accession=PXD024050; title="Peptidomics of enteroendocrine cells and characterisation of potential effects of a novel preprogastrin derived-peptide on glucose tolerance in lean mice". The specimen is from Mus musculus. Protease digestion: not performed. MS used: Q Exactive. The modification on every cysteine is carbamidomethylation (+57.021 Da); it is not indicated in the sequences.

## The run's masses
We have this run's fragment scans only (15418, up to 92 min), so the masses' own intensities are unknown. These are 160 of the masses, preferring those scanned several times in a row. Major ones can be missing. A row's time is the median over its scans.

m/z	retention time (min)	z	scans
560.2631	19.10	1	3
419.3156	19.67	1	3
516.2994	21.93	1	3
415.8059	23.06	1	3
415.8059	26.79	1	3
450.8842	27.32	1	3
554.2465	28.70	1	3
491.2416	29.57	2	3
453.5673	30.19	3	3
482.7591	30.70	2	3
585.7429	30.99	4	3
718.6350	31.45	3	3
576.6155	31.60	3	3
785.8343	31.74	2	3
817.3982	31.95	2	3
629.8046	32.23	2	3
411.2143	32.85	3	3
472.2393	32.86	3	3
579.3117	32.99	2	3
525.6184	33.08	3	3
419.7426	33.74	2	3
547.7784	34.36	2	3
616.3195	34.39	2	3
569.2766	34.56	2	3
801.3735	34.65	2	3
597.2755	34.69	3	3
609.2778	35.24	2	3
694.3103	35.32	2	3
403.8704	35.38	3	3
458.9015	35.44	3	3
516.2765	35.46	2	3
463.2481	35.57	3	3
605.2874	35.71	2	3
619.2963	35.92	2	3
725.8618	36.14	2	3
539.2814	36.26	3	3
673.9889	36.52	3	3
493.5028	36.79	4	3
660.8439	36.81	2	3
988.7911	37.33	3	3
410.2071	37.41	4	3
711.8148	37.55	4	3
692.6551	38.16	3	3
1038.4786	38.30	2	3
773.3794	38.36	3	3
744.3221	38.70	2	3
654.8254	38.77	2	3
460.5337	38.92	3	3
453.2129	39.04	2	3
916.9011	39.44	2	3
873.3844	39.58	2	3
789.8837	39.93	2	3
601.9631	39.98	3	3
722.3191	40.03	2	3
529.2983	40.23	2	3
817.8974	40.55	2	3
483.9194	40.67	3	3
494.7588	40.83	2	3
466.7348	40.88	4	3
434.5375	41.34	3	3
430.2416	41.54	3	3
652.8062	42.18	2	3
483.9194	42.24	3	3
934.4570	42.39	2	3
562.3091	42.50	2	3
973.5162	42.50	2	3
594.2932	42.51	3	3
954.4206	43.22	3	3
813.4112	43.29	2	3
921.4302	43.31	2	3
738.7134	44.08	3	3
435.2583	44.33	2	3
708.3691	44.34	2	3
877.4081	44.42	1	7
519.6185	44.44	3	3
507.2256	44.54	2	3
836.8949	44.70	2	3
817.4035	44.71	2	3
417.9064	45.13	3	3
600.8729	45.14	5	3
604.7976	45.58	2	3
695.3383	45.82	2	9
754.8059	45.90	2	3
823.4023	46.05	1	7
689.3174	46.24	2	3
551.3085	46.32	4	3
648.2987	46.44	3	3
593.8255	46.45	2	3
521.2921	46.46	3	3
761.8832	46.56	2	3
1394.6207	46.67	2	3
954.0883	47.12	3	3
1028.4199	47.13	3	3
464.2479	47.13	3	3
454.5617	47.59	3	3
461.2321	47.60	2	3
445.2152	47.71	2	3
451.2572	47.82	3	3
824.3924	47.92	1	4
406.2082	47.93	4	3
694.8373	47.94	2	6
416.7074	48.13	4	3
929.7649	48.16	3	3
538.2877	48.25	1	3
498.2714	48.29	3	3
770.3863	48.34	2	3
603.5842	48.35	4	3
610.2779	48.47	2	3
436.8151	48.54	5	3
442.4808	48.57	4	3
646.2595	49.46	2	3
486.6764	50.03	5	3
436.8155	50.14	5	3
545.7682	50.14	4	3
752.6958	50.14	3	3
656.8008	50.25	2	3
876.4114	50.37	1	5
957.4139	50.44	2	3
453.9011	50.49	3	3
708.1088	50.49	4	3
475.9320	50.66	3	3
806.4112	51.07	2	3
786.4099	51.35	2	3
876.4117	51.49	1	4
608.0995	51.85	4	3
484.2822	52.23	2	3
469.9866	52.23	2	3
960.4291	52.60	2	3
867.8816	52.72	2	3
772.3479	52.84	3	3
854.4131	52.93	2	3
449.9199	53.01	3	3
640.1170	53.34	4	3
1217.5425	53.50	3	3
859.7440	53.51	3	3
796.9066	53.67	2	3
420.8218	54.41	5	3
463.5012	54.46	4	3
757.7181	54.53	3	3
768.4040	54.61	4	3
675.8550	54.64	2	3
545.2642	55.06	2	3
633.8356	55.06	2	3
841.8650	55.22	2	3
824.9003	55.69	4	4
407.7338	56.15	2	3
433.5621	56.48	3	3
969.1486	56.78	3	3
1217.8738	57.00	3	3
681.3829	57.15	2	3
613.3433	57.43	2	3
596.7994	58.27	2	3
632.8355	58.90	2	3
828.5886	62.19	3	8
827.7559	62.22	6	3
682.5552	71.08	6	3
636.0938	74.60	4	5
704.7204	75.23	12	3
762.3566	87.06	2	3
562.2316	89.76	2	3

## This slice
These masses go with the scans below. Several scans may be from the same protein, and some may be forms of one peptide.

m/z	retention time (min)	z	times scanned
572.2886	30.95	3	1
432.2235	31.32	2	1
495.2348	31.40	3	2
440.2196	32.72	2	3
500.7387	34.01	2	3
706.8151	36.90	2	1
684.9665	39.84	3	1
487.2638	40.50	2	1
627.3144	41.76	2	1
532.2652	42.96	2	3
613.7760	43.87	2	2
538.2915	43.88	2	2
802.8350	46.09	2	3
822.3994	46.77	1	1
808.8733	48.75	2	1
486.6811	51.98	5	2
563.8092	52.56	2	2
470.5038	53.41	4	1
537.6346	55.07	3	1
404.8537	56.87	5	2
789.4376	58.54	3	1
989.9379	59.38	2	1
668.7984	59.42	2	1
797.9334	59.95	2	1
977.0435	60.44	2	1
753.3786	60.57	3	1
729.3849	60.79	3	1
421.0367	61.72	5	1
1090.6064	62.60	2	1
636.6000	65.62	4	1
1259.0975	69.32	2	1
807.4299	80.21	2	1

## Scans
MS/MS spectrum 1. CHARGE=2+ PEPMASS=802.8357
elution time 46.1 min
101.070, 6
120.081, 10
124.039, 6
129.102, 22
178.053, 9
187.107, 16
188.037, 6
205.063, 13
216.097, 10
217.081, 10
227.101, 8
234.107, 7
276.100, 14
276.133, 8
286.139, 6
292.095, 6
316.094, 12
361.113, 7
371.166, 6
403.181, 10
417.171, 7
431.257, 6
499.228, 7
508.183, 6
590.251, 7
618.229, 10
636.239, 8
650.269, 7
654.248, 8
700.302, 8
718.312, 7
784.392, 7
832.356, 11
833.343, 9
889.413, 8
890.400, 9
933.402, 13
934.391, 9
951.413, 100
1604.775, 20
Peptide call: GM(ox)SSFQPGFGSAGGSNT 0.90
From: Keratin, type II cytoskeletal 8 (Krt8, P11679) (or a close relative)
Peaks accounted for: 101.070 immonium Q, 120.081 immonium F, 205.063 b2, 216.097 y2-H2O, 217.081 y2-NH3, 234.107 y2, 276.133 int FQ, 292.095 b3, 361.113 b4-H2O, 417.171 y5-H2O, 508.183 b5-H2O, 590.251 b6-CH4SO, 636.239 b6-H2O, 650.269 y8, 654.248 b6, 933.402 y11-H2O, 934.391 y11-NH3, 951.413 y11

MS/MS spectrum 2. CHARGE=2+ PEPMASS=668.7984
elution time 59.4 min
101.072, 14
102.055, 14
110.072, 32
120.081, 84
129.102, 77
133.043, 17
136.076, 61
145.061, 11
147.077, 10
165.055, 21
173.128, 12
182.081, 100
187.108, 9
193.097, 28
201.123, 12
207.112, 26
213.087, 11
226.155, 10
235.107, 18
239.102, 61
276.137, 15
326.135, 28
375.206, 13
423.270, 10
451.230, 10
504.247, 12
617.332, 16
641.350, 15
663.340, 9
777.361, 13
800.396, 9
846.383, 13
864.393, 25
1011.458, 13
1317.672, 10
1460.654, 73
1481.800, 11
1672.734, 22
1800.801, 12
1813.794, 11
Peptide call: M(ox)KVELCSFSGY 0.99
From: Large ribosomal subunit protein eL24 (Rpl24, Q8BP67)
Peaks accounted for: 102.055 immonium E, 120.081 immonium F, 133.043 immonium C(cam), 136.076 immonium Y, 145.061 int SG, 182.081 y1, 207.112 int SF-CO, 235.107 int SF, 239.102 y2, 276.137 b2, 326.135 y3, 375.206 b3, 504.247 b4, 617.332 b5, 777.361 b6, 800.396 b7-CH4SO, 846.383 b7-H2O, 864.393 b7, 1011.458 b8

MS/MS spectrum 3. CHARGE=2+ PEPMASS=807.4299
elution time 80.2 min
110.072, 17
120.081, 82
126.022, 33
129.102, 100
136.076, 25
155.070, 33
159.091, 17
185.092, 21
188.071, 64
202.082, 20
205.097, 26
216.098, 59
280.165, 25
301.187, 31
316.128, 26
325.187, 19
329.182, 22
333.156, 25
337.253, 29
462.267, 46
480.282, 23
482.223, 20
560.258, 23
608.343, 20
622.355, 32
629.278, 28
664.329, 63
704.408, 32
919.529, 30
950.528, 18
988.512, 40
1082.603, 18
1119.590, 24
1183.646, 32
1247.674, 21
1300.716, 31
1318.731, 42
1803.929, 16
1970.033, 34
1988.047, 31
Peptide call: SAGLPSLPNLPSLSNF 0.90
From: Golgi reassembly-stacking protein 2 (Gorasp2, Q99JX3)
Peaks accounted for: 120.081 immonium F, 216.098 b3, 301.187 a4, 325.187 int LPN, 329.182 b4, 608.343 b7-H2O, 622.355 int PSLPNL, 664.329 y6, 950.528 b10, 988.512 y9

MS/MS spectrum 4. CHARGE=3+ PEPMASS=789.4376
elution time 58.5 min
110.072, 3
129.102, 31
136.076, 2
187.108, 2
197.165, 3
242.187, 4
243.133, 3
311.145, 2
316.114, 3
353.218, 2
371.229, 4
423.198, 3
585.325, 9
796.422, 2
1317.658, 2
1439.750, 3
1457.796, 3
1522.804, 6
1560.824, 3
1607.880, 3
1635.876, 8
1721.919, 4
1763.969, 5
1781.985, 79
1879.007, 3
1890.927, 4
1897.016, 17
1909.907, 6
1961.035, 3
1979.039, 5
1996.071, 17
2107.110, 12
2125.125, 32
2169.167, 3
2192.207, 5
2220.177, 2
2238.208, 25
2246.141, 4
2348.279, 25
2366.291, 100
Peptide call: KLEVDPNIQAVRTQEKEQIK 0.99
From: Keratin, type II cytoskeletal 8 (Krt8, P11679) (or a close relative)
Peaks accounted for: 129.102 y1-H2O, 242.187 b2, 243.133 int LE, 353.218 b3-H2O, 371.229 b3, 585.325 b5, 796.422 b7, 1457.796 y12, 1721.919 b15, 1763.969 y15-H2O, 1781.985 y15, 1879.007 y16-H2O, 1897.016 y16, 1961.035 b17-H2O, 1979.039 b17, 1996.071 y17, 2107.110 b18, 2125.125 y18, 2192.207 a19, 2220.177 b19, 2238.208 y19, 2366.291 p

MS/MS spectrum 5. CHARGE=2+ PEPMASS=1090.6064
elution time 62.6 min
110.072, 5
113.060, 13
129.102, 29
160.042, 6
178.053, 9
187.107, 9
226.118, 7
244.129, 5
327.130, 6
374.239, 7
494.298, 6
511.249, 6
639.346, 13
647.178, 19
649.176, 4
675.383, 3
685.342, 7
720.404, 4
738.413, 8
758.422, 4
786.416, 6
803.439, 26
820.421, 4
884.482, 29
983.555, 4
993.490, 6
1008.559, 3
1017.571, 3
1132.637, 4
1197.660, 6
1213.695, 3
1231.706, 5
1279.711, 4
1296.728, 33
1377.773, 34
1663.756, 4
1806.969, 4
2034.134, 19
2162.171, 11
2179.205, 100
Peptide call: KVGINYQPPTVVPGGDLAKVQ 0.90
From: Tubulin alpha-1B chain (Tuba1b, P05213) (or a close relative)
Peaks accounted for: 327.130 int PGGD, 374.239 y3, 494.298 int PPTVV, 511.249 int PGGDLA, 675.383 b6, 786.416 b7-NH3, 803.439 b7, 884.482 y9, 983.555 y10, 1008.559 b20-H2O++, 1017.571 b20++, 1197.660 b11, 1279.711 b12-NH3, 1296.728 b12, 1377.773 y14, 1806.969 b18, 2034.134 b20

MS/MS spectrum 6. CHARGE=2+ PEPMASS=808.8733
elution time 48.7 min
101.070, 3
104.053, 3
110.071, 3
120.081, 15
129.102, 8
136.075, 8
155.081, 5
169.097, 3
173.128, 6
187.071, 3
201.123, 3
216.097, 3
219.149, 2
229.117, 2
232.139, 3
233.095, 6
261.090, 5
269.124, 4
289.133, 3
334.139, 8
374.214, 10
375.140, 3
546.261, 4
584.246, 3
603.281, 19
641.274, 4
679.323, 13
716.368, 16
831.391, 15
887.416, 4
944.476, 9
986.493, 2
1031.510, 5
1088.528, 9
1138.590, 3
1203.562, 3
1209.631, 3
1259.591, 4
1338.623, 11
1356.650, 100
Peptide call: MEPGNGSLDLGGDAAGR 0.99
From: Heterogeneous nuclear ribonucleoprotein U (Hnrnpu, Q8VEK3)
Peaks accounted for: 104.053 immonium M, 155.081 int PG, 173.128 int SL-CO, 187.071 int DA, 201.123 int SL, 229.117 int LD, 232.139 y2, 233.095 a2, 261.090 b2, 269.124 int PGN, 374.214 y4, 546.261 y6, 603.281 y7, 716.368 y8, 831.391 y9, 944.476 y10, 1031.510 y11, 1088.528 y12, 1259.591 y14, 1338.623 y15-H2O, 1356.650 y15

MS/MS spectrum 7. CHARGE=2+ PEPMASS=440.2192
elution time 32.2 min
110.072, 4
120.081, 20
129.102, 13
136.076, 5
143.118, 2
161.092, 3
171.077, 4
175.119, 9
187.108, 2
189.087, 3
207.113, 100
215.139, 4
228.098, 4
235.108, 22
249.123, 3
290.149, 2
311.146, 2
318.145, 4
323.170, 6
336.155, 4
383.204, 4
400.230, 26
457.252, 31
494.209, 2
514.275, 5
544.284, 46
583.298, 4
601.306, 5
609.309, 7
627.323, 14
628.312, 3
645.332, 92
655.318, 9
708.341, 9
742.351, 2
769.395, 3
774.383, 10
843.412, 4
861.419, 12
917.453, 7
Peptide call: SFTSGPGAR 0.99
From: Keratin, type II cytoskeletal 8 (Krt8, P11679) (or a close relative)
Peaks accounted for: 120.081 immonium F, 161.092 int TS-CO, 171.077 int TS-H2O, 175.119 y1, 189.087 int TS, 207.113 a2, 235.108 b2, 249.123 int FT, 318.145 b3-H2O, 323.170 y7++, 336.155 b3, 383.204 y4-NH3, 400.230 y4, 457.252 y5, 544.284 y6, 627.323 y7-H2O, 645.332 y7, 774.383 y8-H2O

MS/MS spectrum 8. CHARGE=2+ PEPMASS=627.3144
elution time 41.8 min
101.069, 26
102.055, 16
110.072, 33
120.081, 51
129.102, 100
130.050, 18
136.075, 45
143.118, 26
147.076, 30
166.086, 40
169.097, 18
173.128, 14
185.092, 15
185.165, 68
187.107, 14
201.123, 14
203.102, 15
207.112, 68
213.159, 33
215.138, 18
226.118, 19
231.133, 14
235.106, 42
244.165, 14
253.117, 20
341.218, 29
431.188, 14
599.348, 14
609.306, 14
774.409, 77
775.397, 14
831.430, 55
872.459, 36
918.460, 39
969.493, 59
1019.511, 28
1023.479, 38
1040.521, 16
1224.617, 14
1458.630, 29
Compared with scan 7, this peptide measures about 374.19 Da heavier. The peaks in common include that scan's b2. Moved by the same mass: that scan's y4 to 774.409 (y8 here), y5 to 831.430 (y9 here), y6 to 918.460 (y10 here), y7 to 1019.511 (y11 here).
Peptide call: SFTSGPGARISSS 0.90
From: Keratin, type II cytoskeletal 8 (Krt8, P11679) (or a close relative)
Peaks accounted for: 120.081 immonium F, 207.112 a2, 226.118 int PGA, 235.106 b2, 774.409 y8, 831.430 y9, 918.460 y10, 1019.511 y11

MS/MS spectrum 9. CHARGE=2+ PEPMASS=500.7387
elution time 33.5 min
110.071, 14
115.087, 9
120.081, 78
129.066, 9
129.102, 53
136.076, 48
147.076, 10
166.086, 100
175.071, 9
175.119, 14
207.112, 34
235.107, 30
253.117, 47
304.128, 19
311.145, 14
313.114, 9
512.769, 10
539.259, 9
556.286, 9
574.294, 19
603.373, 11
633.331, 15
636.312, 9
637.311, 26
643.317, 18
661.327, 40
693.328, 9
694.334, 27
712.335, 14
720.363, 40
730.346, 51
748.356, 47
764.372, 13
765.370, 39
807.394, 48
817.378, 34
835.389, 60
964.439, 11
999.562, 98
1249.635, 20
Peptide call: SRVGSSSSSF 0.90
From: Keratin, type II cytoskeletal 8 (Krt8, P11679) (or a close relative)
Peaks accounted for: 120.081 immonium F, 147.076 int SS-CO, 166.086 y1, 175.071 int SS, 235.107 y2-H2O, 253.117 y2, 556.286 b6-H2O, 574.294 b6, 633.331 a7, 643.317 b7-H2O, 661.327 b7, 720.363 a8, 730.346 b8-H2O, 748.356 b8, 807.394 a9, 817.378 b9-H2O, 835.389 b9

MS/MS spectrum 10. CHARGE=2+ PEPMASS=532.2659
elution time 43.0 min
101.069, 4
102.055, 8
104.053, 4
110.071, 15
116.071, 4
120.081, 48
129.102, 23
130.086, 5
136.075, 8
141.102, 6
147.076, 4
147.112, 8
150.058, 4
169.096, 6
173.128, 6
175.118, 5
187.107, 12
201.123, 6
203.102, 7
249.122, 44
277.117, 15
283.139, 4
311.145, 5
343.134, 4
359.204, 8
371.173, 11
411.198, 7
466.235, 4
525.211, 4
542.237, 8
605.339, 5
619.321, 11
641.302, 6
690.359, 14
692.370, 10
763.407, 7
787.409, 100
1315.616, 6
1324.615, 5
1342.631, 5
Peptide call: FEPANQMVK 0.90
From: Tubulin alpha-1B chain (Tuba1b, P05213) (or a close relative)
Peaks accounted for: 101.069 immonium Q, 102.055 immonium E, 104.053 immonium M, 120.081 immonium F, 129.102 y1-H2O, 130.086 y1-NH3, 141.102 int PA-CO, 147.112 y1, 169.096 int PA, 249.122 a2, 277.117 b2, 283.139 int PAN, 411.198 int PANQ, 542.237 int PANQM, 619.321 y5, 641.302 int PANQMV, 690.359 y6, 787.409 y7

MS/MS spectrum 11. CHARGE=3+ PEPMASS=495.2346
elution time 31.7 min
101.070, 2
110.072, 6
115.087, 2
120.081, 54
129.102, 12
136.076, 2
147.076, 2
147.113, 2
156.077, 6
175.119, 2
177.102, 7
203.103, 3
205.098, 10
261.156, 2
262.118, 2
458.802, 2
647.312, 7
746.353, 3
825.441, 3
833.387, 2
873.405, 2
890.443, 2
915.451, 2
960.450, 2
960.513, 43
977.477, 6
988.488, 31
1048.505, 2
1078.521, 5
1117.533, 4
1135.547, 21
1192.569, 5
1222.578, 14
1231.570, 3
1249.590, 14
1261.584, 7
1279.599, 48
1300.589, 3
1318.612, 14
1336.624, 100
Peptide call: FGGSGTSSRPSSNRS 0.99
From: Vimentin (Vim, P20152)
Peaks accounted for: 120.081 immonium F, 177.102 a2, 205.098 b2, 262.118 b3, 647.312 y6, 890.443 y8, 960.450 y9-NH3, 977.477 y9, 1078.521 y10, 1117.533 y11-H2O, 1135.547 y11, 1222.578 y12, 1261.584 y13-H2O, 1279.599 y13, 1318.612 y14-H2O, 1336.624 y14

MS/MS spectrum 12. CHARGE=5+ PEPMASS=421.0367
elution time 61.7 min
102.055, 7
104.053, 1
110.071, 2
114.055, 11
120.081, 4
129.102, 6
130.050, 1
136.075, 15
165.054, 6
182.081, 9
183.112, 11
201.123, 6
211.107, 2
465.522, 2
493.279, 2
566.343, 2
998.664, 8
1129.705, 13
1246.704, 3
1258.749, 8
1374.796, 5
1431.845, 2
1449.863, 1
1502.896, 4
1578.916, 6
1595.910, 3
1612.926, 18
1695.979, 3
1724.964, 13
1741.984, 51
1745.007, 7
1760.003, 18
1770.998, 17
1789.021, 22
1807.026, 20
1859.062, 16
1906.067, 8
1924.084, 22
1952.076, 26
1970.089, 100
Peptide call: (ac)-AEVEQKKKRTFRKFTY 0.90
From: Small ribosomal subunit protein uS19 (Rps15, P62843)
Peaks accounted for: 102.055 immonium E, 114.055 b1, 120.081 immonium F, 136.075 immonium Y, 182.081 y1, 1246.704 y9, 1374.796 y10, 1502.896 y11, 1741.984 y13-H2O, 1760.003 y13, 1859.062 y14, 1970.089 y15-H2O

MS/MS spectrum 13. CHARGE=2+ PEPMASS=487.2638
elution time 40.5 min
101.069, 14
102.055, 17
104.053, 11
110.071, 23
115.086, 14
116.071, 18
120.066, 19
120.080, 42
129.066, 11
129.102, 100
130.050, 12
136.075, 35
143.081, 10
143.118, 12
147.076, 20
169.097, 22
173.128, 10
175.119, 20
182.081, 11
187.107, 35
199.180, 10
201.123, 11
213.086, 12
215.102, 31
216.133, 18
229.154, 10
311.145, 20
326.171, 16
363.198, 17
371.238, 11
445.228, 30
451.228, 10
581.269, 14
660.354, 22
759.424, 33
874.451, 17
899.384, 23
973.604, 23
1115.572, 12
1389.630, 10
Peptide call: VDVSKPDLT 0.99
From: Vimentin (Vim, P20152)
Peaks accounted for: 102.055 y1-H2O, 120.066 y1, 187.107 a2, 215.102 b2, 326.171 int PDL, 445.228 y4, 660.354 y6, 759.424 y7, 874.451 y8

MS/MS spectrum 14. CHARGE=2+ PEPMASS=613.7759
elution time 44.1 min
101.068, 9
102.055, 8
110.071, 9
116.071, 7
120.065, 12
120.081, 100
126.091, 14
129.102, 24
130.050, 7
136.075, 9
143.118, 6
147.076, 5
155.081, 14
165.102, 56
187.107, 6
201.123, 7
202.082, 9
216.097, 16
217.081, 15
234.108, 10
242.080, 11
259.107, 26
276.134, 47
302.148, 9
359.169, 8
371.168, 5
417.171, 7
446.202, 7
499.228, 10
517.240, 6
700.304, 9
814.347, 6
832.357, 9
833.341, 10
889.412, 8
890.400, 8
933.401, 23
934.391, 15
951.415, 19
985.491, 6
Against scan 1, this peptide measures about 378.12 Da lighter. Recurring here: scan 1's y2 and y11. Moved by the same mass: that scan's b6 to 276.134 (b2 here).
Peptide call: FQPGFGSAGGSNT 0.90
From: Keratin, type II cytoskeletal 8 (Krt8, P11679) (or a close relative)
Peaks accounted for: 102.055 y1-H2O, 120.065 y1, 120.081 immonium F, 155.081 int PG, 202.082 int SN, 216.097 y2-H2O, 217.081 y2-NH3, 234.108 y2, 259.107 b2-NH3, 276.134 b2, 302.148 int PGF, 359.169 int PGFG, 417.171 y5-H2O, 446.202 int PGFGS, 517.240 int PGFGSA, 832.357 b9-NH3, 933.401 y11-H2O, 934.391 y11-NH3, 951.415 y11

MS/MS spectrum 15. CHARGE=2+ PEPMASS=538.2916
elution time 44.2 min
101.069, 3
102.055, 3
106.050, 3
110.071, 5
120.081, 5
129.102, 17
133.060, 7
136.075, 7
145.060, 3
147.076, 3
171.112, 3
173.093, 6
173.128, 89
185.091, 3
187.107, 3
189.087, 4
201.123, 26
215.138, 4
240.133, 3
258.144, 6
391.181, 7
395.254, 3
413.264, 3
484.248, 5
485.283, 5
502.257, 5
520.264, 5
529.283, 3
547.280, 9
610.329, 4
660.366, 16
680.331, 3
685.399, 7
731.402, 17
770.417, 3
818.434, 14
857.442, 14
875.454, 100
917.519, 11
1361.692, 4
Peptide call: SLGSALRPSTS 0.99
From: Vimentin (Vim, P20152)
Peaks accounted for: 106.050 y1, 145.060 int GS, 171.112 int LG, 173.128 a2, 185.091 int PS, 189.087 y2-H2O, 201.123 b2, 240.133 b3-H2O, 258.144 b3, 391.181 y4, 529.283 p-H2O++, 547.280 y5, 660.366 y6, 685.399 b7, 731.402 y7, 818.434 y8, 857.442 y9-H2O, 875.454 y9

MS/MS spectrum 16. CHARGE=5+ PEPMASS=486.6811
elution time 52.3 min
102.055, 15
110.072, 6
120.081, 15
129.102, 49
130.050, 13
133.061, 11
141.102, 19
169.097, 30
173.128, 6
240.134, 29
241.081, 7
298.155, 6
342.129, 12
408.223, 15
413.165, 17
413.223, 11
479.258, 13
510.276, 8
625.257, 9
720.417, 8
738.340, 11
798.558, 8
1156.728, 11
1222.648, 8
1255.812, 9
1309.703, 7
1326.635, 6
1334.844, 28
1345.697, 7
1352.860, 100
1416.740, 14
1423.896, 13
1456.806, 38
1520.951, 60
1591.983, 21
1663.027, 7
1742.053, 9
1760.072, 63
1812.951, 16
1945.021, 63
Peptide call: (ac)-SETAPAAPAAPAPVEKTPVKKKAK 0.90
From: Histone H1.3 (H1-3, P43277)
Peaks accounted for: 102.055 a1, 129.102 y1-H2O, 130.050 b1, 141.102 int AP-CO, 169.097 int AP, 240.134 int APA, 241.081 b2-H2O, 342.129 b3-H2O, 408.223 int PAAPA, 413.165 b4-H2O, 479.258 int PAAPAA, 798.558 y7, 1156.728 y10, 1255.812 y11, 1334.844 y12-H2O, 1352.860 y12, 1423.896 y13, 1520.951 y14, 1591.983 y15, 1663.027 y16, 1742.053 y17-H2O, 1760.072 y17

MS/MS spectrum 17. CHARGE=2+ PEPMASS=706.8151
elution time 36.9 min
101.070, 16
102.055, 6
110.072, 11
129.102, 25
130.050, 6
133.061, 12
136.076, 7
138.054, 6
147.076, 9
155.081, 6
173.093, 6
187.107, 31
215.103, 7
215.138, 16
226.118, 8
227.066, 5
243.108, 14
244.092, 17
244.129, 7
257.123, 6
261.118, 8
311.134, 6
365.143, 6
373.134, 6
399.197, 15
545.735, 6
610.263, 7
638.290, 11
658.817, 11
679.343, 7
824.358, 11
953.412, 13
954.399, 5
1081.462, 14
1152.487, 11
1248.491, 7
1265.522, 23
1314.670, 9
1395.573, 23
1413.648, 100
Peptide call: DVSAHQWEQAQN 0.99
From: Matrilysin (Mmp7, Q10738)
Peaks accounted for: 101.070 immonium Q, 102.055 immonium E, 110.072 immonium H, 133.061 y1, 187.107 a2, 215.103 b2, 243.108 y2-H2O, 244.092 y2-NH3, 261.118 y2, 311.134 b6-NH3++, 638.290 b6, 824.358 b7, 953.412 b8, 1081.462 b9, 1152.487 b10

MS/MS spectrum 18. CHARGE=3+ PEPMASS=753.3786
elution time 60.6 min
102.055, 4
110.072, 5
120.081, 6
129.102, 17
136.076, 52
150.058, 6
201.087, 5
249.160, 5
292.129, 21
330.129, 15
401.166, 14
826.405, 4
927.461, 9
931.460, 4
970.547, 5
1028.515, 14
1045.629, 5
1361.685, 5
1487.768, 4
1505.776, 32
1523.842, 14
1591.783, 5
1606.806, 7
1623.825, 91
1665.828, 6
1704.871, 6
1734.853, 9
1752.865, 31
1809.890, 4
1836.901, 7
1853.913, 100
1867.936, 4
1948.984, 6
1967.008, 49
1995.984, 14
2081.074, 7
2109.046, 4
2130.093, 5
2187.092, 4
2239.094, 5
Peptide call: AGYLTEPVNREPPSREAQLM 0.99
From: Glycerol-3-phosphate dehydrogenase, mitochondrial (Gpd2, Q64521)
Peaks accounted for: 102.055 immonium E, 136.076 immonium Y, 150.058 y1, 201.087 int EA, 292.129 b3, 927.461 y16++, 931.460 y8, 1028.515 y9, 1606.806 y14-NH3, 1623.825 y14, 1734.853 y15-H2O, 1752.865 y15, 1836.901 y16-NH3, 1853.913 y16, 1867.936 b17, 1948.984 y17-H2O, 1967.008 y17, 1995.984 b18, 2081.074 a19, 2109.046 b19, 2187.092 y19

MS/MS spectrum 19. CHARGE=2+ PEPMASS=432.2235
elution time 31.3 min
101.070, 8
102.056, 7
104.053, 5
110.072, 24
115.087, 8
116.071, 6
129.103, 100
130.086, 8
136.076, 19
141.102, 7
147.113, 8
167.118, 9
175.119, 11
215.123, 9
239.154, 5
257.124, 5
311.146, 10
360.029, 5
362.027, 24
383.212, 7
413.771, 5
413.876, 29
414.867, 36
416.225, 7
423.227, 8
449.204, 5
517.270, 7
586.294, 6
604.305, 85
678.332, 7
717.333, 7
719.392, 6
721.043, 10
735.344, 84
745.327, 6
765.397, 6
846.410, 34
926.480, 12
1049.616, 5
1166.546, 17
Peptide call: KMSTSGPR 0.99
From: Keratin, type II cytoskeletal 8 (Krt8, P11679) (or a close relative)
Peaks accounted for: 104.053 immonium M, 175.119 y1, 416.225 y4, 517.270 y5, 586.294 y6-H2O, 604.305 y6, 717.333 y7-H2O, 735.344 y7

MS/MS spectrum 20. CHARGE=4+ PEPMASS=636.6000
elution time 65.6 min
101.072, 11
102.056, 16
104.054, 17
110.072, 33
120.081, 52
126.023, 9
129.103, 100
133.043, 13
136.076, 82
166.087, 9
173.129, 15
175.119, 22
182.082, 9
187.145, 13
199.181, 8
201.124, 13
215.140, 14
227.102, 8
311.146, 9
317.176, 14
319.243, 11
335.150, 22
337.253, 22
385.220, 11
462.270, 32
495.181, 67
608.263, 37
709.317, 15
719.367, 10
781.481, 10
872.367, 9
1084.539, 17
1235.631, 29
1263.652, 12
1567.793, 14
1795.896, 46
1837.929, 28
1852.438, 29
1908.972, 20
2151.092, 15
Peptide call: not identified

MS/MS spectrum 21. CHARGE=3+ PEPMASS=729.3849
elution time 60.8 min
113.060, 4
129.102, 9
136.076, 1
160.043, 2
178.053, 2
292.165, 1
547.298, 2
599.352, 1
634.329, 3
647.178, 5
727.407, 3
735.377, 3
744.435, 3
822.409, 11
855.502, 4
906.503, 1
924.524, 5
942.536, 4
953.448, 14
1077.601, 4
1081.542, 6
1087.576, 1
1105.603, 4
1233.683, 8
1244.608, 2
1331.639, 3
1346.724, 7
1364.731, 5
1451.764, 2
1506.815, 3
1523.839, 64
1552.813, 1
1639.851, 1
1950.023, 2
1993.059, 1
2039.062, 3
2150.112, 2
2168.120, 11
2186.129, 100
Peptide call: (ac)-SIRVTQKSYKMSTSGPRAF 0.99
From: Keratin, type II cytoskeletal 8 (Krt8, P11679) (or a close relative)
Peaks accounted for: 136.076 immonium Y, 547.298 y5, 599.352 b5, 634.329 y6, 727.407 b6, 735.377 y7, 822.409 y8, 855.502 b7, 924.524 b8-H2O, 942.536 b8, 953.448 y9, 1077.601 a9, 1081.542 y10, 1087.576 b9-H2O, 1105.603 b9, 1233.683 b10, 1244.608 y11, 1331.639 y12, 1346.724 b11-H2O, 1364.731 b11, 1451.764 b12, 1552.813 b13, 1639.851 b14, 1950.023 b17, 2039.062 y18-H2O, 2186.129 p

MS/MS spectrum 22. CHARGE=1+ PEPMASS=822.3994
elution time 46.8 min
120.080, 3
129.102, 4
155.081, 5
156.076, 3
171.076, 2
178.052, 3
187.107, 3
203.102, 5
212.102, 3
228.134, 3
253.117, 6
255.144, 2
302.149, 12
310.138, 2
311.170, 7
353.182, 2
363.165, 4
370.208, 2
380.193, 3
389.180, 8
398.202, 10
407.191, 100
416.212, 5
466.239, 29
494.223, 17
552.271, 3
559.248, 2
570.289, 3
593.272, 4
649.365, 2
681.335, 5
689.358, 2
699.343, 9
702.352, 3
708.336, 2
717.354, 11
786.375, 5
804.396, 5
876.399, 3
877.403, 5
Peptide call: GGLTSPGFS 0.99
From: Keratin, type II cytoskeletal 8 (Krt8, P11679) (or a close relative)
Peaks accounted for: 120.080 immonium F, 155.081 int PG, 228.134 b3, 253.117 y2, 302.149 int PGF, 310.138 y3, 311.170 b4-H2O, 389.180 y4-H2O, 398.202 b5-H2O, 407.191 y4, 416.212 b5, 494.223 y5, 552.271 b7-H2O, 570.289 b7, 689.358 a8, 699.343 b8-H2O, 717.354 b8

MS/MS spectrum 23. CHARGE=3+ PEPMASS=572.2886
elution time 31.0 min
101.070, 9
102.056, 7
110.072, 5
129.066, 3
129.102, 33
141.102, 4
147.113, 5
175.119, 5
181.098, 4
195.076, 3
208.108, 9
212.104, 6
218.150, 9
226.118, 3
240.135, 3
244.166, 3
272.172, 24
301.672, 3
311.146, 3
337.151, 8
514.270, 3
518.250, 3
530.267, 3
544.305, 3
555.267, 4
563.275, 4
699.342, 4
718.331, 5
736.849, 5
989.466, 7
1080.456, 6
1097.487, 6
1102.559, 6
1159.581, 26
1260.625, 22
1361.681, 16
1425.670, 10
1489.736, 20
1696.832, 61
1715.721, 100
Peptide call: QPQTTGGSQATTREPR 0.90
From: Ladinin-1 (Lad1, P57016)
Peaks accounted for: 101.070 a1, 102.056 immonium E, 175.119 y1, 208.108 b2-H2O, 226.118 b2, 272.172 y2, 337.151 b3-NH3, 514.270 y9-H2O++, 1102.559 y10, 1159.581 y11, 1260.625 y12, 1361.681 y13, 1425.670 b14-H2O, 1489.736 y14

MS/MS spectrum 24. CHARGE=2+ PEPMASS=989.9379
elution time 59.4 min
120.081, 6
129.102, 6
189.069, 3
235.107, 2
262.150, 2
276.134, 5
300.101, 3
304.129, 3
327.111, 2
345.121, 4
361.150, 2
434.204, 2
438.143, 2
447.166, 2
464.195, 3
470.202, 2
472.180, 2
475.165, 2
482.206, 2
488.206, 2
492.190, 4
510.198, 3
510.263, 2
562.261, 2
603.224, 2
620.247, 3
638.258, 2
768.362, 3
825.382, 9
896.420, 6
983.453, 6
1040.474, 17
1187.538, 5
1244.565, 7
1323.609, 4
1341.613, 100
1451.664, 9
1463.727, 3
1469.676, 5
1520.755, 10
Peptide call: GMSSFQPGFGSAGGSNTFSR 0.99
From: Keratin, type II cytoskeletal 8 (Krt8, P11679) (or a close relative)
Peaks accounted for: 120.081 immonium F, 189.069 b2, 235.107 int SF, 262.150 y2, 276.134 int FQ, 345.121 b4-H2O, 482.206 a5, 492.190 b5-H2O, 510.198 b5, 510.263 y4, 620.247 b6-H2O, 638.258 b6, 768.362 y7, 825.382 y8, 896.420 y9, 983.453 y10, 1040.474 y11, 1187.538 y12, 1244.565 y13, 1323.609 y14-H2O, 1341.613 y14, 1451.664 y15-H2O, 1469.676 y15

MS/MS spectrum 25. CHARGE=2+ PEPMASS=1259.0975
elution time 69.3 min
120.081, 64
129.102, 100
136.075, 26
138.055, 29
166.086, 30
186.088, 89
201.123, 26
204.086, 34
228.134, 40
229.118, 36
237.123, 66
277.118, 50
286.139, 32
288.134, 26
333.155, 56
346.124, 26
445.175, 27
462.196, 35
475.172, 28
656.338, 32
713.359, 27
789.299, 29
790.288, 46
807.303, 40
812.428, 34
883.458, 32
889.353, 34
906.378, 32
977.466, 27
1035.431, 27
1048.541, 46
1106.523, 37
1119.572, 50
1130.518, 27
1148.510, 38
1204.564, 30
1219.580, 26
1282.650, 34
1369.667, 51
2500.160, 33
Peptide call: ANFETDEVELSYAKNGQDLGVAF 0.99
From: Heterogeneous nuclear ribonucleoprotein U (Hnrnpu, Q8VEK3)
Peaks accounted for: 120.081 immonium F, 136.075 immonium Y, 166.086 y1, 186.088 b2, 201.123 int LS, 228.134 int GVA, 229.118 int EV, 237.123 y2, 277.118 int FE, 286.139 int DLG, 333.155 b3, 346.124 int ETD, 445.175 b4-NH3, 462.196 b4, 789.299 b7-H2O, 790.288 b7-NH3, 807.303 b7, 889.353 b8-NH3, 906.378 b8, 1035.431 b9, 1048.541 y10, 1119.572 y11, 1130.518 b10-H2O, 1148.510 b10, 1282.650 y12, 1369.667 y13

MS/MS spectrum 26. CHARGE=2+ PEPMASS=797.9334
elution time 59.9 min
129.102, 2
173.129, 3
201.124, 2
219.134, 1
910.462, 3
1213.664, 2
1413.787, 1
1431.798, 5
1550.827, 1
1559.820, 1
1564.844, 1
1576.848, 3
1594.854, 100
Peptide call: SLGSALRPSTSRSLY 0.90
From: Vimentin (Vim, P20152)
Peaks accounted for: 173.129 a2, 201.124 b2, 910.462 y8, 1213.664 b12, 1413.787 b14, 1594.854 p

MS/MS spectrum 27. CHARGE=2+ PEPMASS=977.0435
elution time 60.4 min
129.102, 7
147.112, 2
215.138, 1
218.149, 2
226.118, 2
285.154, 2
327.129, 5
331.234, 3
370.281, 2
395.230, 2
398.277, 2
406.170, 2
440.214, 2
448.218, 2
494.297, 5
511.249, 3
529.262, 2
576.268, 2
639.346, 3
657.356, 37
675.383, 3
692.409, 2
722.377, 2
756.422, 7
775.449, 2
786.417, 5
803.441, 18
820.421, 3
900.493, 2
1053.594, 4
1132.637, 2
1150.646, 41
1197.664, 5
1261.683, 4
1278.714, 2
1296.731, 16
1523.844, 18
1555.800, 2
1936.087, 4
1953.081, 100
Relative to scan 5, this peptide measures about 227.13 Da lighter. Shared peaks include scan 5's b6, b7, b11 and b12. Moved by the same mass: that scan's y3 to 147.112 (y1 here), y9 to 657.356 (y7 here), y10 to 756.422 (y8 here), y14 to 1150.646 (y12 here).
Peptide call: KVGINYQPPTVVPGGDLAK 0.99
From: Tubulin alpha-1B chain (Tuba1b, P05213) (or a close relative)
Peaks accounted for: 129.102 y1-H2O, 147.112 y1, 218.149 y2, 226.118 int QP, 285.154 int GIN, 327.129 int PGGD, 331.234 y3, 370.281 a4, 395.230 int PPTV, 398.277 b4, 406.170 int NYQ, 440.214 int PGGDL, 448.218 int GINY, 494.297 int PPTVV, 511.249 int PGGDLA, 639.346 y7-H2O, 657.356 y7, 675.383 b6, 756.422 y8, 775.449 a7, 786.417 b7-NH3, 803.441 b7, 900.493 b8, 1053.594 y11, 1132.637 y12-H2O, 1150.646 y12, 1197.664 b11, 1261.683 y13-NH3, 1278.714 y13, 1296.731 b12, 1555.800 y15, 1953.081 p

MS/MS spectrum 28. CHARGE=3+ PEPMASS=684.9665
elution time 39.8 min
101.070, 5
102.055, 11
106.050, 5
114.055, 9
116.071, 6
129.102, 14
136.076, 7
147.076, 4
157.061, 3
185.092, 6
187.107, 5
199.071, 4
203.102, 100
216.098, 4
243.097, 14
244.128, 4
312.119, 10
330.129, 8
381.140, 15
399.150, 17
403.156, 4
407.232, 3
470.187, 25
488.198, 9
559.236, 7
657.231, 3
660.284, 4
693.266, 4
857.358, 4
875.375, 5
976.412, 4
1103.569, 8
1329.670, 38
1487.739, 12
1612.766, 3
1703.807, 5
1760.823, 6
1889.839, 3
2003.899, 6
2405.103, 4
Peptide call: (ac)-AESSAATQSPSVSSSSSGAEPS 0.90
From: Reticulon-3 (Rtn3, Q9ES97)
Peaks accounted for: 101.070 immonium Q, 102.055 immonium E, 106.050 y1, 114.055 b1, 185.092 y2-H2O, 187.107 int SV, 203.102 y2, 216.098 int QS, 243.097 b2, 244.128 int AAT, 312.119 b3-H2O, 330.129 b3, 399.150 b4-H2O, 470.187 b5-H2O, 488.198 b5, 559.236 b6, 660.284 b7, 857.358 b9-H2O, 875.375 b9

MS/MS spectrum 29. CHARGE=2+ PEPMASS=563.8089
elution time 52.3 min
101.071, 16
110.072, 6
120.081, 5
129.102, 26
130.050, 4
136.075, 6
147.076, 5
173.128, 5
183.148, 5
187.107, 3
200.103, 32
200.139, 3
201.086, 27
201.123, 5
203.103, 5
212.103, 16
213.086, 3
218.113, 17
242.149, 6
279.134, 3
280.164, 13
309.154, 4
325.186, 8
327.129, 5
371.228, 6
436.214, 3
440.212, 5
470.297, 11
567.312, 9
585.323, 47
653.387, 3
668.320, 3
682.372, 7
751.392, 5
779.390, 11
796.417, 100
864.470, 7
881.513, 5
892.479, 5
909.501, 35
Against scan 4, the neutral mass is about 1239.69 Da lighter. The peaks in common include that scan's b3, b5 and b7. Moved by the same mass: scan 4's y12 to 218.113 (y2 here).
Peptide call: KLEVDPNIQA 0.99
From: Keratin, type II cytoskeletal 8 (Krt8, P11679) (or a close relative)
Peaks accounted for: 101.071 immonium Q, 200.103 y2-H2O, 201.086 y2-NH3, 212.103 int PN, 213.086 int DP, 218.113 y2, 242.149 int IQ, 325.186 int PNI, 327.129 int DPN, 371.228 b3, 440.212 int DPNI, 470.297 b4, 567.312 b5-H2O, 585.323 b5, 682.372 b6, 779.390 b7-NH3, 796.417 b7, 892.479 b8-NH3, 909.501 b8

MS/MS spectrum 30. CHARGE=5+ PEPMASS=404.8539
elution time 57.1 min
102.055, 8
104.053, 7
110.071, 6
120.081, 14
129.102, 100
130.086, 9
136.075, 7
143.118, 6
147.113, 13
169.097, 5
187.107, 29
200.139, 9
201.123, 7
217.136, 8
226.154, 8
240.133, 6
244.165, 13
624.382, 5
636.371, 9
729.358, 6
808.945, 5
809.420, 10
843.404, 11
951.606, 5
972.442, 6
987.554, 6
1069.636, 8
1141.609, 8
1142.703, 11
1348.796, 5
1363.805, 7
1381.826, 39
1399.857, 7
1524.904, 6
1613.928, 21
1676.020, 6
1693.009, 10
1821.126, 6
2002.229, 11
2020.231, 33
Peptide call: AKKPAGAAKKPKKATGAATPK 0.90
From: Histone H1.3 (H1-3, P43277) (or a close relative)
Peaks accounted for: 129.102 y1-H2O, 130.086 y1-NH3, 147.113 y1, 200.139 b2, 226.154 y2-H2O, 244.165 y2, 624.382 b7, 951.606 b10, 1069.636 y11, 1676.020 b18, 1693.009 y18, 2020.231 p

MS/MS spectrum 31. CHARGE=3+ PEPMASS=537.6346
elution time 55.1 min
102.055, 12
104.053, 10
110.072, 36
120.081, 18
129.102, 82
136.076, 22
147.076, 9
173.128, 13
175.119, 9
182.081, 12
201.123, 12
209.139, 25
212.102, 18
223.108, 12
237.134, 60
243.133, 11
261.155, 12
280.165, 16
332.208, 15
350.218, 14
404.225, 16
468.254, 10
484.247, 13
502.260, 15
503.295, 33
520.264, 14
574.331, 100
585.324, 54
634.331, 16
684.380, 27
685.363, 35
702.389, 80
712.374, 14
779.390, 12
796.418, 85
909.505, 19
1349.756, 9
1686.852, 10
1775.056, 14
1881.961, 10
Relative to scan 29, this peptide measures about 484.28 Da heavier. Shared peaks include scan 29's b5, b7 and b8. Moved by the same mass: scan 29's y2 to 702.389 (y6 here).
Peptide call: KLEVDPNIQAVRTQ 0.99
From: Keratin, type II cytoskeletal 8 (Krt8, P11679) (or a close relative)
Peaks accounted for: 102.055 immonium E, 147.076 y1, 212.102 int PN, 243.133 int LE, 404.225 y3, 503.295 y4, 574.331 y5, 585.324 b5, 684.380 y6-H2O, 685.363 y12++, 702.389 y6, 779.390 b7-NH3, 796.418 b7, 909.505 b8

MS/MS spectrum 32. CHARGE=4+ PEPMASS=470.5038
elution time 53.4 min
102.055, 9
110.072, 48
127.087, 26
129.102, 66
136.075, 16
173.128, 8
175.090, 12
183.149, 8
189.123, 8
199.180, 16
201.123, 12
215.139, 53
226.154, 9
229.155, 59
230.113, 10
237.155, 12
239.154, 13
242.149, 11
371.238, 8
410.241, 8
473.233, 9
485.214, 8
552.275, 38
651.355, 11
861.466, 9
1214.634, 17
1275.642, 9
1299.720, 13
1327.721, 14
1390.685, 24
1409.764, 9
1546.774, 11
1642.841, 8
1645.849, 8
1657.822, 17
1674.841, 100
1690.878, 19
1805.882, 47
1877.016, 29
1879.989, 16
Peptide call: TQKKAEVEGKDLPEHAV 0.90
From: Heterogeneous nuclear ribonucleoprotein U (Hnrnpu, Q8VEK3)
Peaks accounted for: 102.055 immonium E, 110.072 immonium H, 189.123 y2, 230.113 b2, 552.275 y5, 1214.634 b11, 1299.720 a12, 1327.721 b12, 1690.878 b15

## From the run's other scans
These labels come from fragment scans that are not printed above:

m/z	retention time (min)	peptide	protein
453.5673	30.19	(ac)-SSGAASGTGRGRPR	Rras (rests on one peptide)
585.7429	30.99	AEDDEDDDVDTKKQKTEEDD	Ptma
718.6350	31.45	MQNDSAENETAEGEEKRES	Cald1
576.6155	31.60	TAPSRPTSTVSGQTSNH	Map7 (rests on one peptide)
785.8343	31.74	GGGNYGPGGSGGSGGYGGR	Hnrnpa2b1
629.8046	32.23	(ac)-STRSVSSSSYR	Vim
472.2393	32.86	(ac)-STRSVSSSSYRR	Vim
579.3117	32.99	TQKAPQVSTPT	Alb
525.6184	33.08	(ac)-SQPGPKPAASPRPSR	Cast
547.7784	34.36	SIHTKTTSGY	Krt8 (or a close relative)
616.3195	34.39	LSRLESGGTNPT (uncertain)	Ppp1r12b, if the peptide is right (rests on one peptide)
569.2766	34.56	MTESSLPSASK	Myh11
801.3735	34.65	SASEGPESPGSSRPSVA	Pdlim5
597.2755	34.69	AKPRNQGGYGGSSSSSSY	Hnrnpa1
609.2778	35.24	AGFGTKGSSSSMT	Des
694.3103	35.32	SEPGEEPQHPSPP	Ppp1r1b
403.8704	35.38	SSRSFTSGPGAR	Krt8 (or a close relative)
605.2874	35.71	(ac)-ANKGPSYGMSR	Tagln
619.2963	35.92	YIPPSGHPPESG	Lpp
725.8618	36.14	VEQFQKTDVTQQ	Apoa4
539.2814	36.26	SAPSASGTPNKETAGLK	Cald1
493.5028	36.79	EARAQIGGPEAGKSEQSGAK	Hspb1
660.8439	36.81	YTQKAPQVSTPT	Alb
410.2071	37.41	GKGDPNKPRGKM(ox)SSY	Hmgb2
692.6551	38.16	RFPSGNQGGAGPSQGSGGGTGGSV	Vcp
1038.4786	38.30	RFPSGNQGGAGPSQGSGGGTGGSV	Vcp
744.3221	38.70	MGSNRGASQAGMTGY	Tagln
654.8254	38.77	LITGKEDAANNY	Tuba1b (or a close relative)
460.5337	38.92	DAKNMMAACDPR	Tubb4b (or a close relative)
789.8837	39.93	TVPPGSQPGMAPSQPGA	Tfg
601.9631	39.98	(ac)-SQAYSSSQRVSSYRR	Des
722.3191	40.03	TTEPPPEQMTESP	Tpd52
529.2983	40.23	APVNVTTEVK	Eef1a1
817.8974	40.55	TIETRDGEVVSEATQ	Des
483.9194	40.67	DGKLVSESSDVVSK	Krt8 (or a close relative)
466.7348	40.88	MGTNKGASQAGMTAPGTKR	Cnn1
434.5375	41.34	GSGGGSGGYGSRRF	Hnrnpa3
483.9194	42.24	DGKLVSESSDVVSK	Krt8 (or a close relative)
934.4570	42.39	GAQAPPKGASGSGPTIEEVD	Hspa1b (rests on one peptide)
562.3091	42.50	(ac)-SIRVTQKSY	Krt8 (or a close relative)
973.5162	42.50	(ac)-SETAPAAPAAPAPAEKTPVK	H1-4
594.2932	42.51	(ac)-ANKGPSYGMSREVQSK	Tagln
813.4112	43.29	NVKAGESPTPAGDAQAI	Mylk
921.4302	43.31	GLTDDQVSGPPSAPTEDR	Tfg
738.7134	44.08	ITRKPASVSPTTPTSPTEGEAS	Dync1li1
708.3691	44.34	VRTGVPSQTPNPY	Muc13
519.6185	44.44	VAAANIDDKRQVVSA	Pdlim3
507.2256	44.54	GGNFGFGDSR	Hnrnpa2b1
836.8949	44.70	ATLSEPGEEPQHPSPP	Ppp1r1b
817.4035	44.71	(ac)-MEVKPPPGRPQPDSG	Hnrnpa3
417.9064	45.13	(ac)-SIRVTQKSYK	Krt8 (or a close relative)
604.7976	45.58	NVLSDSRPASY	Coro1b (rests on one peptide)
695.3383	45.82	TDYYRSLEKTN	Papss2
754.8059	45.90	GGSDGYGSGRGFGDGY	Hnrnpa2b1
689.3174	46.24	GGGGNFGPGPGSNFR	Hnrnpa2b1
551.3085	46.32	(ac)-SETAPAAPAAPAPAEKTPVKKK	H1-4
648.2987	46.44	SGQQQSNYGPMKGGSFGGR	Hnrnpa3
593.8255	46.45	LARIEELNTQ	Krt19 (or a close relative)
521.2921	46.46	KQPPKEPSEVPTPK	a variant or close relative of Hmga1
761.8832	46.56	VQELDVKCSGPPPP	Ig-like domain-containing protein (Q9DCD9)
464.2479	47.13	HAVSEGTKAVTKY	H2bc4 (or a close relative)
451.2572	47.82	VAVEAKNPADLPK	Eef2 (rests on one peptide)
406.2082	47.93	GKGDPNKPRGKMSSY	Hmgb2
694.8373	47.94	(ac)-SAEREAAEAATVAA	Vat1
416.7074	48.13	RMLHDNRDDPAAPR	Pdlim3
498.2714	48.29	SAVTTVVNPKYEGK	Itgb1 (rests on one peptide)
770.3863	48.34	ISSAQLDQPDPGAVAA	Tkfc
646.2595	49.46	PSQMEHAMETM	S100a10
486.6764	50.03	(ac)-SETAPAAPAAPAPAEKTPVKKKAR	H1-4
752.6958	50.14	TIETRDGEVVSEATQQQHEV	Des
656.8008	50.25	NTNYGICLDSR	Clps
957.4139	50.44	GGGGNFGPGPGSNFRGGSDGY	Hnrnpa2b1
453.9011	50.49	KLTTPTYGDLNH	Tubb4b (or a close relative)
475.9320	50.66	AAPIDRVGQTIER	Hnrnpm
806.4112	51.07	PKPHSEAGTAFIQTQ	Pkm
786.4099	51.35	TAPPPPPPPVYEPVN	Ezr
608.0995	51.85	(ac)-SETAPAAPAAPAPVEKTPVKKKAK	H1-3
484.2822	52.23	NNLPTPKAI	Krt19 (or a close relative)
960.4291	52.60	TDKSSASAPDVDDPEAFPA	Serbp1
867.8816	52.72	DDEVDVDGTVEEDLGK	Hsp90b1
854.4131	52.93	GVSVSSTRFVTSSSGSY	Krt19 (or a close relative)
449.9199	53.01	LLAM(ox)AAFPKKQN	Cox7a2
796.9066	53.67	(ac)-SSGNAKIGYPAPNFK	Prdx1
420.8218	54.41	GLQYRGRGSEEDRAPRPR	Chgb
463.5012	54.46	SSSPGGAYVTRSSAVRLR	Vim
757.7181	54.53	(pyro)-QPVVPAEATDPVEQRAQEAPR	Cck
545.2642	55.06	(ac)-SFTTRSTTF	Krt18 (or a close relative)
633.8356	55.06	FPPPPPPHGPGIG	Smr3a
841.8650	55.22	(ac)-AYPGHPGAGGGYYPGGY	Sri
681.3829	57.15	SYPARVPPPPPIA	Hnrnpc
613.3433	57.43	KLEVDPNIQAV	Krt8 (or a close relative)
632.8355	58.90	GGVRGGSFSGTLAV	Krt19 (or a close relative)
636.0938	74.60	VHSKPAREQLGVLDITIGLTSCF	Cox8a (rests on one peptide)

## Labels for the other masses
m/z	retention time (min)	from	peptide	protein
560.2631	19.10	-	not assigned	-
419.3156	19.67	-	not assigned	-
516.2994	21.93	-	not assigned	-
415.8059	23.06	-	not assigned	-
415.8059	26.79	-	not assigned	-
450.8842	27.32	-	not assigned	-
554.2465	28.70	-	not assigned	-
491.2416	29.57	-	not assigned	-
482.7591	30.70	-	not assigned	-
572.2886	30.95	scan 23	QPQTTGGSQATTREPR	Lad1
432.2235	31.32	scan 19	KMSTSGPR	Krt8 (or a close relative)
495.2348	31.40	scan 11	FGGSGTSSRPSSNRS	Vim
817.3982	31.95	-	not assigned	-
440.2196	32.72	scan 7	SFTSGPGAR	Krt8 (or a close relative)
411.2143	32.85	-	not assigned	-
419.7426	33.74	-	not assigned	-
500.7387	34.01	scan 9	SRVGSSSSSF	Krt8 (or a close relative)
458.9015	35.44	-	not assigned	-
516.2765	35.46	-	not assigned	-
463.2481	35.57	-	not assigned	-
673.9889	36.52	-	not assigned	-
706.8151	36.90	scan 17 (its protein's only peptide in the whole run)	DVSAHQWEQAQN	Mmp7 (rests on one peptide)
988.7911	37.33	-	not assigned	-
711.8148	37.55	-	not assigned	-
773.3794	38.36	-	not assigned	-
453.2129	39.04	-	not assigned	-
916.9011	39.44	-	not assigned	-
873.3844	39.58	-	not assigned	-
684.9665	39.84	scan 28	(ac)-AESSAATQSPSVSSSSSGAEPS	Rtn3
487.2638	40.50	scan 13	VDVSKPDLT	Vim
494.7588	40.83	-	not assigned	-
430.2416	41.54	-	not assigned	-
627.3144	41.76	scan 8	SFTSGPGARISSS	Krt8 (or a close relative)
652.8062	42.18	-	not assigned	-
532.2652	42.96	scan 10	FEPANQMVK	Tuba1b (or a close relative)
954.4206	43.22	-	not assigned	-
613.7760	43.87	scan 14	FQPGFGSAGGSNT	Krt8 (or a close relative)
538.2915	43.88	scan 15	SLGSALRPSTS	Vim
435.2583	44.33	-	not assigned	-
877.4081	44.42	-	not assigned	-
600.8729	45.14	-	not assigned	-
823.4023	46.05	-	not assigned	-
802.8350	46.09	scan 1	GM(ox)SSFQPGFGSAGGSNT	Krt8 (or a close relative)
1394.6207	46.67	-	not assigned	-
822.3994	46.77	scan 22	GGLTSPGFS	Krt8 (or a close relative)
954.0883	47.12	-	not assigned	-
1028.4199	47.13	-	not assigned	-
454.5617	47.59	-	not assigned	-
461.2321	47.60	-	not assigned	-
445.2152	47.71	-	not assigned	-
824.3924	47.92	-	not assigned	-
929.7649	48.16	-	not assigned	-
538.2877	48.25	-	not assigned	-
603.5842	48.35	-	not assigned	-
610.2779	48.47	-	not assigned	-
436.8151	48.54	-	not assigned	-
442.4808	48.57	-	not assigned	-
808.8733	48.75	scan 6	MEPGNGSLDLGGDAAGR	Hnrnpu
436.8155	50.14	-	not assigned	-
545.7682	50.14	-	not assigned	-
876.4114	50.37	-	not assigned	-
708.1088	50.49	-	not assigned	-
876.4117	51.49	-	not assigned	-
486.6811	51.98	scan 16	(ac)-SETAPAAPAAPAPVEKTPVKKKAK	H1-3
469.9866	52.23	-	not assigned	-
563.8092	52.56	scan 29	KLEVDPNIQA	Krt8 (or a close relative)
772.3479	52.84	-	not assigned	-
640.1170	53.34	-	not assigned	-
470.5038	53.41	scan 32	TQKKAEVEGKDLPEHAV	Hnrnpu
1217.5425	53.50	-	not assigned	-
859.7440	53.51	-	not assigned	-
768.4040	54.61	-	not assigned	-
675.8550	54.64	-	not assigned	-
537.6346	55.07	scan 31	KLEVDPNIQAVRTQ	Krt8 (or a close relative)
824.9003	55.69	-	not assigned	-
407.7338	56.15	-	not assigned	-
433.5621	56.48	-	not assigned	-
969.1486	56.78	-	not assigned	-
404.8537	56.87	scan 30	AKKPAGAAKKPKKATGAATPK	H1-3 (or a close relative)
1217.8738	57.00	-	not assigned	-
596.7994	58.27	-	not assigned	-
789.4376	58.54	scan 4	KLEVDPNIQAVRTQEKEQIK	Krt8 (or a close relative)
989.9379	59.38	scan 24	GMSSFQPGFGSAGGSNTFSR	Krt8 (or a close relative)
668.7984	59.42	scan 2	M(ox)KVELCSFSGY	Rpl24
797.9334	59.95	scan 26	SLGSALRPSTSRSLY	Vim
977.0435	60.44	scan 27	KVGINYQPPTVVPGGDLAK	Tuba1b (or a close relative)
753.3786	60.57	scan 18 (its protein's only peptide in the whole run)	AGYLTEPVNREPPSREAQLM	Gpd2 (rests on one peptide)
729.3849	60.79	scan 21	(ac)-SIRVTQKSYKMSTSGPRAF	Krt8 (or a close relative)
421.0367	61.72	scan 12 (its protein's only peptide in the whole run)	(ac)-AEVEQKKKRTFRKFTY	Rps15 (rests on one peptide)
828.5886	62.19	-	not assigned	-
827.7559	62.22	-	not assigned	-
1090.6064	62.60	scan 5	KVGINYQPPTVVPGGDLAKVQ	Tuba1b (or a close relative)
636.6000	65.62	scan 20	not assigned	-
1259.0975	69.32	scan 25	ANFETDEVELSYAKNGQDLGVAF	Hnrnpu
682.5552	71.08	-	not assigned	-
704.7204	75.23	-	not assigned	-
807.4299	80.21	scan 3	SAGLPSLPNLPSLSNF	Gorasp2
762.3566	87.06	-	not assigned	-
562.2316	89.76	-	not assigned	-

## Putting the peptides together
- Scans 1, 4, 7, 8, 9, 14, 19, 21, 22, 24, 29 and 31: 12 peptides of Keratin, type II cytoskeletal 8 (Krt8, P11679). These scans cover residues 2-20, 24-36, 39-48, 83-102, 434-442 and 444-463 of its 490 residues.
- Scans 5, 10 and 27: 3 peptides of Tubulin alpha-1B chain (Tuba1b, P05213). These scans cover residues 296-304 and 352-372 of its 451 residues. Each could also come from a close relative.
- Scans 6, 25 and 32: 3 peptides of Heterogeneous nuclear ribonucleoprotein U (Hnrnpu, Q8VEK3). These scans cover residues 52-68, 386-408 and 593-609 of its 800 residues.
- Scans 11, 13, 15 and 26: 4 peptides of Vimentin (Vim, P20152). These scans cover residues 15-29, 39-53 and 258-266 of its 466 residues.
- Scans 16 and 30: 2 peptides of Histone H1.3 (H1-3, P43277). These scans cover residues 2-25 and 129-149 of its 221 residues. 1 of the peptides could also come from a close relative.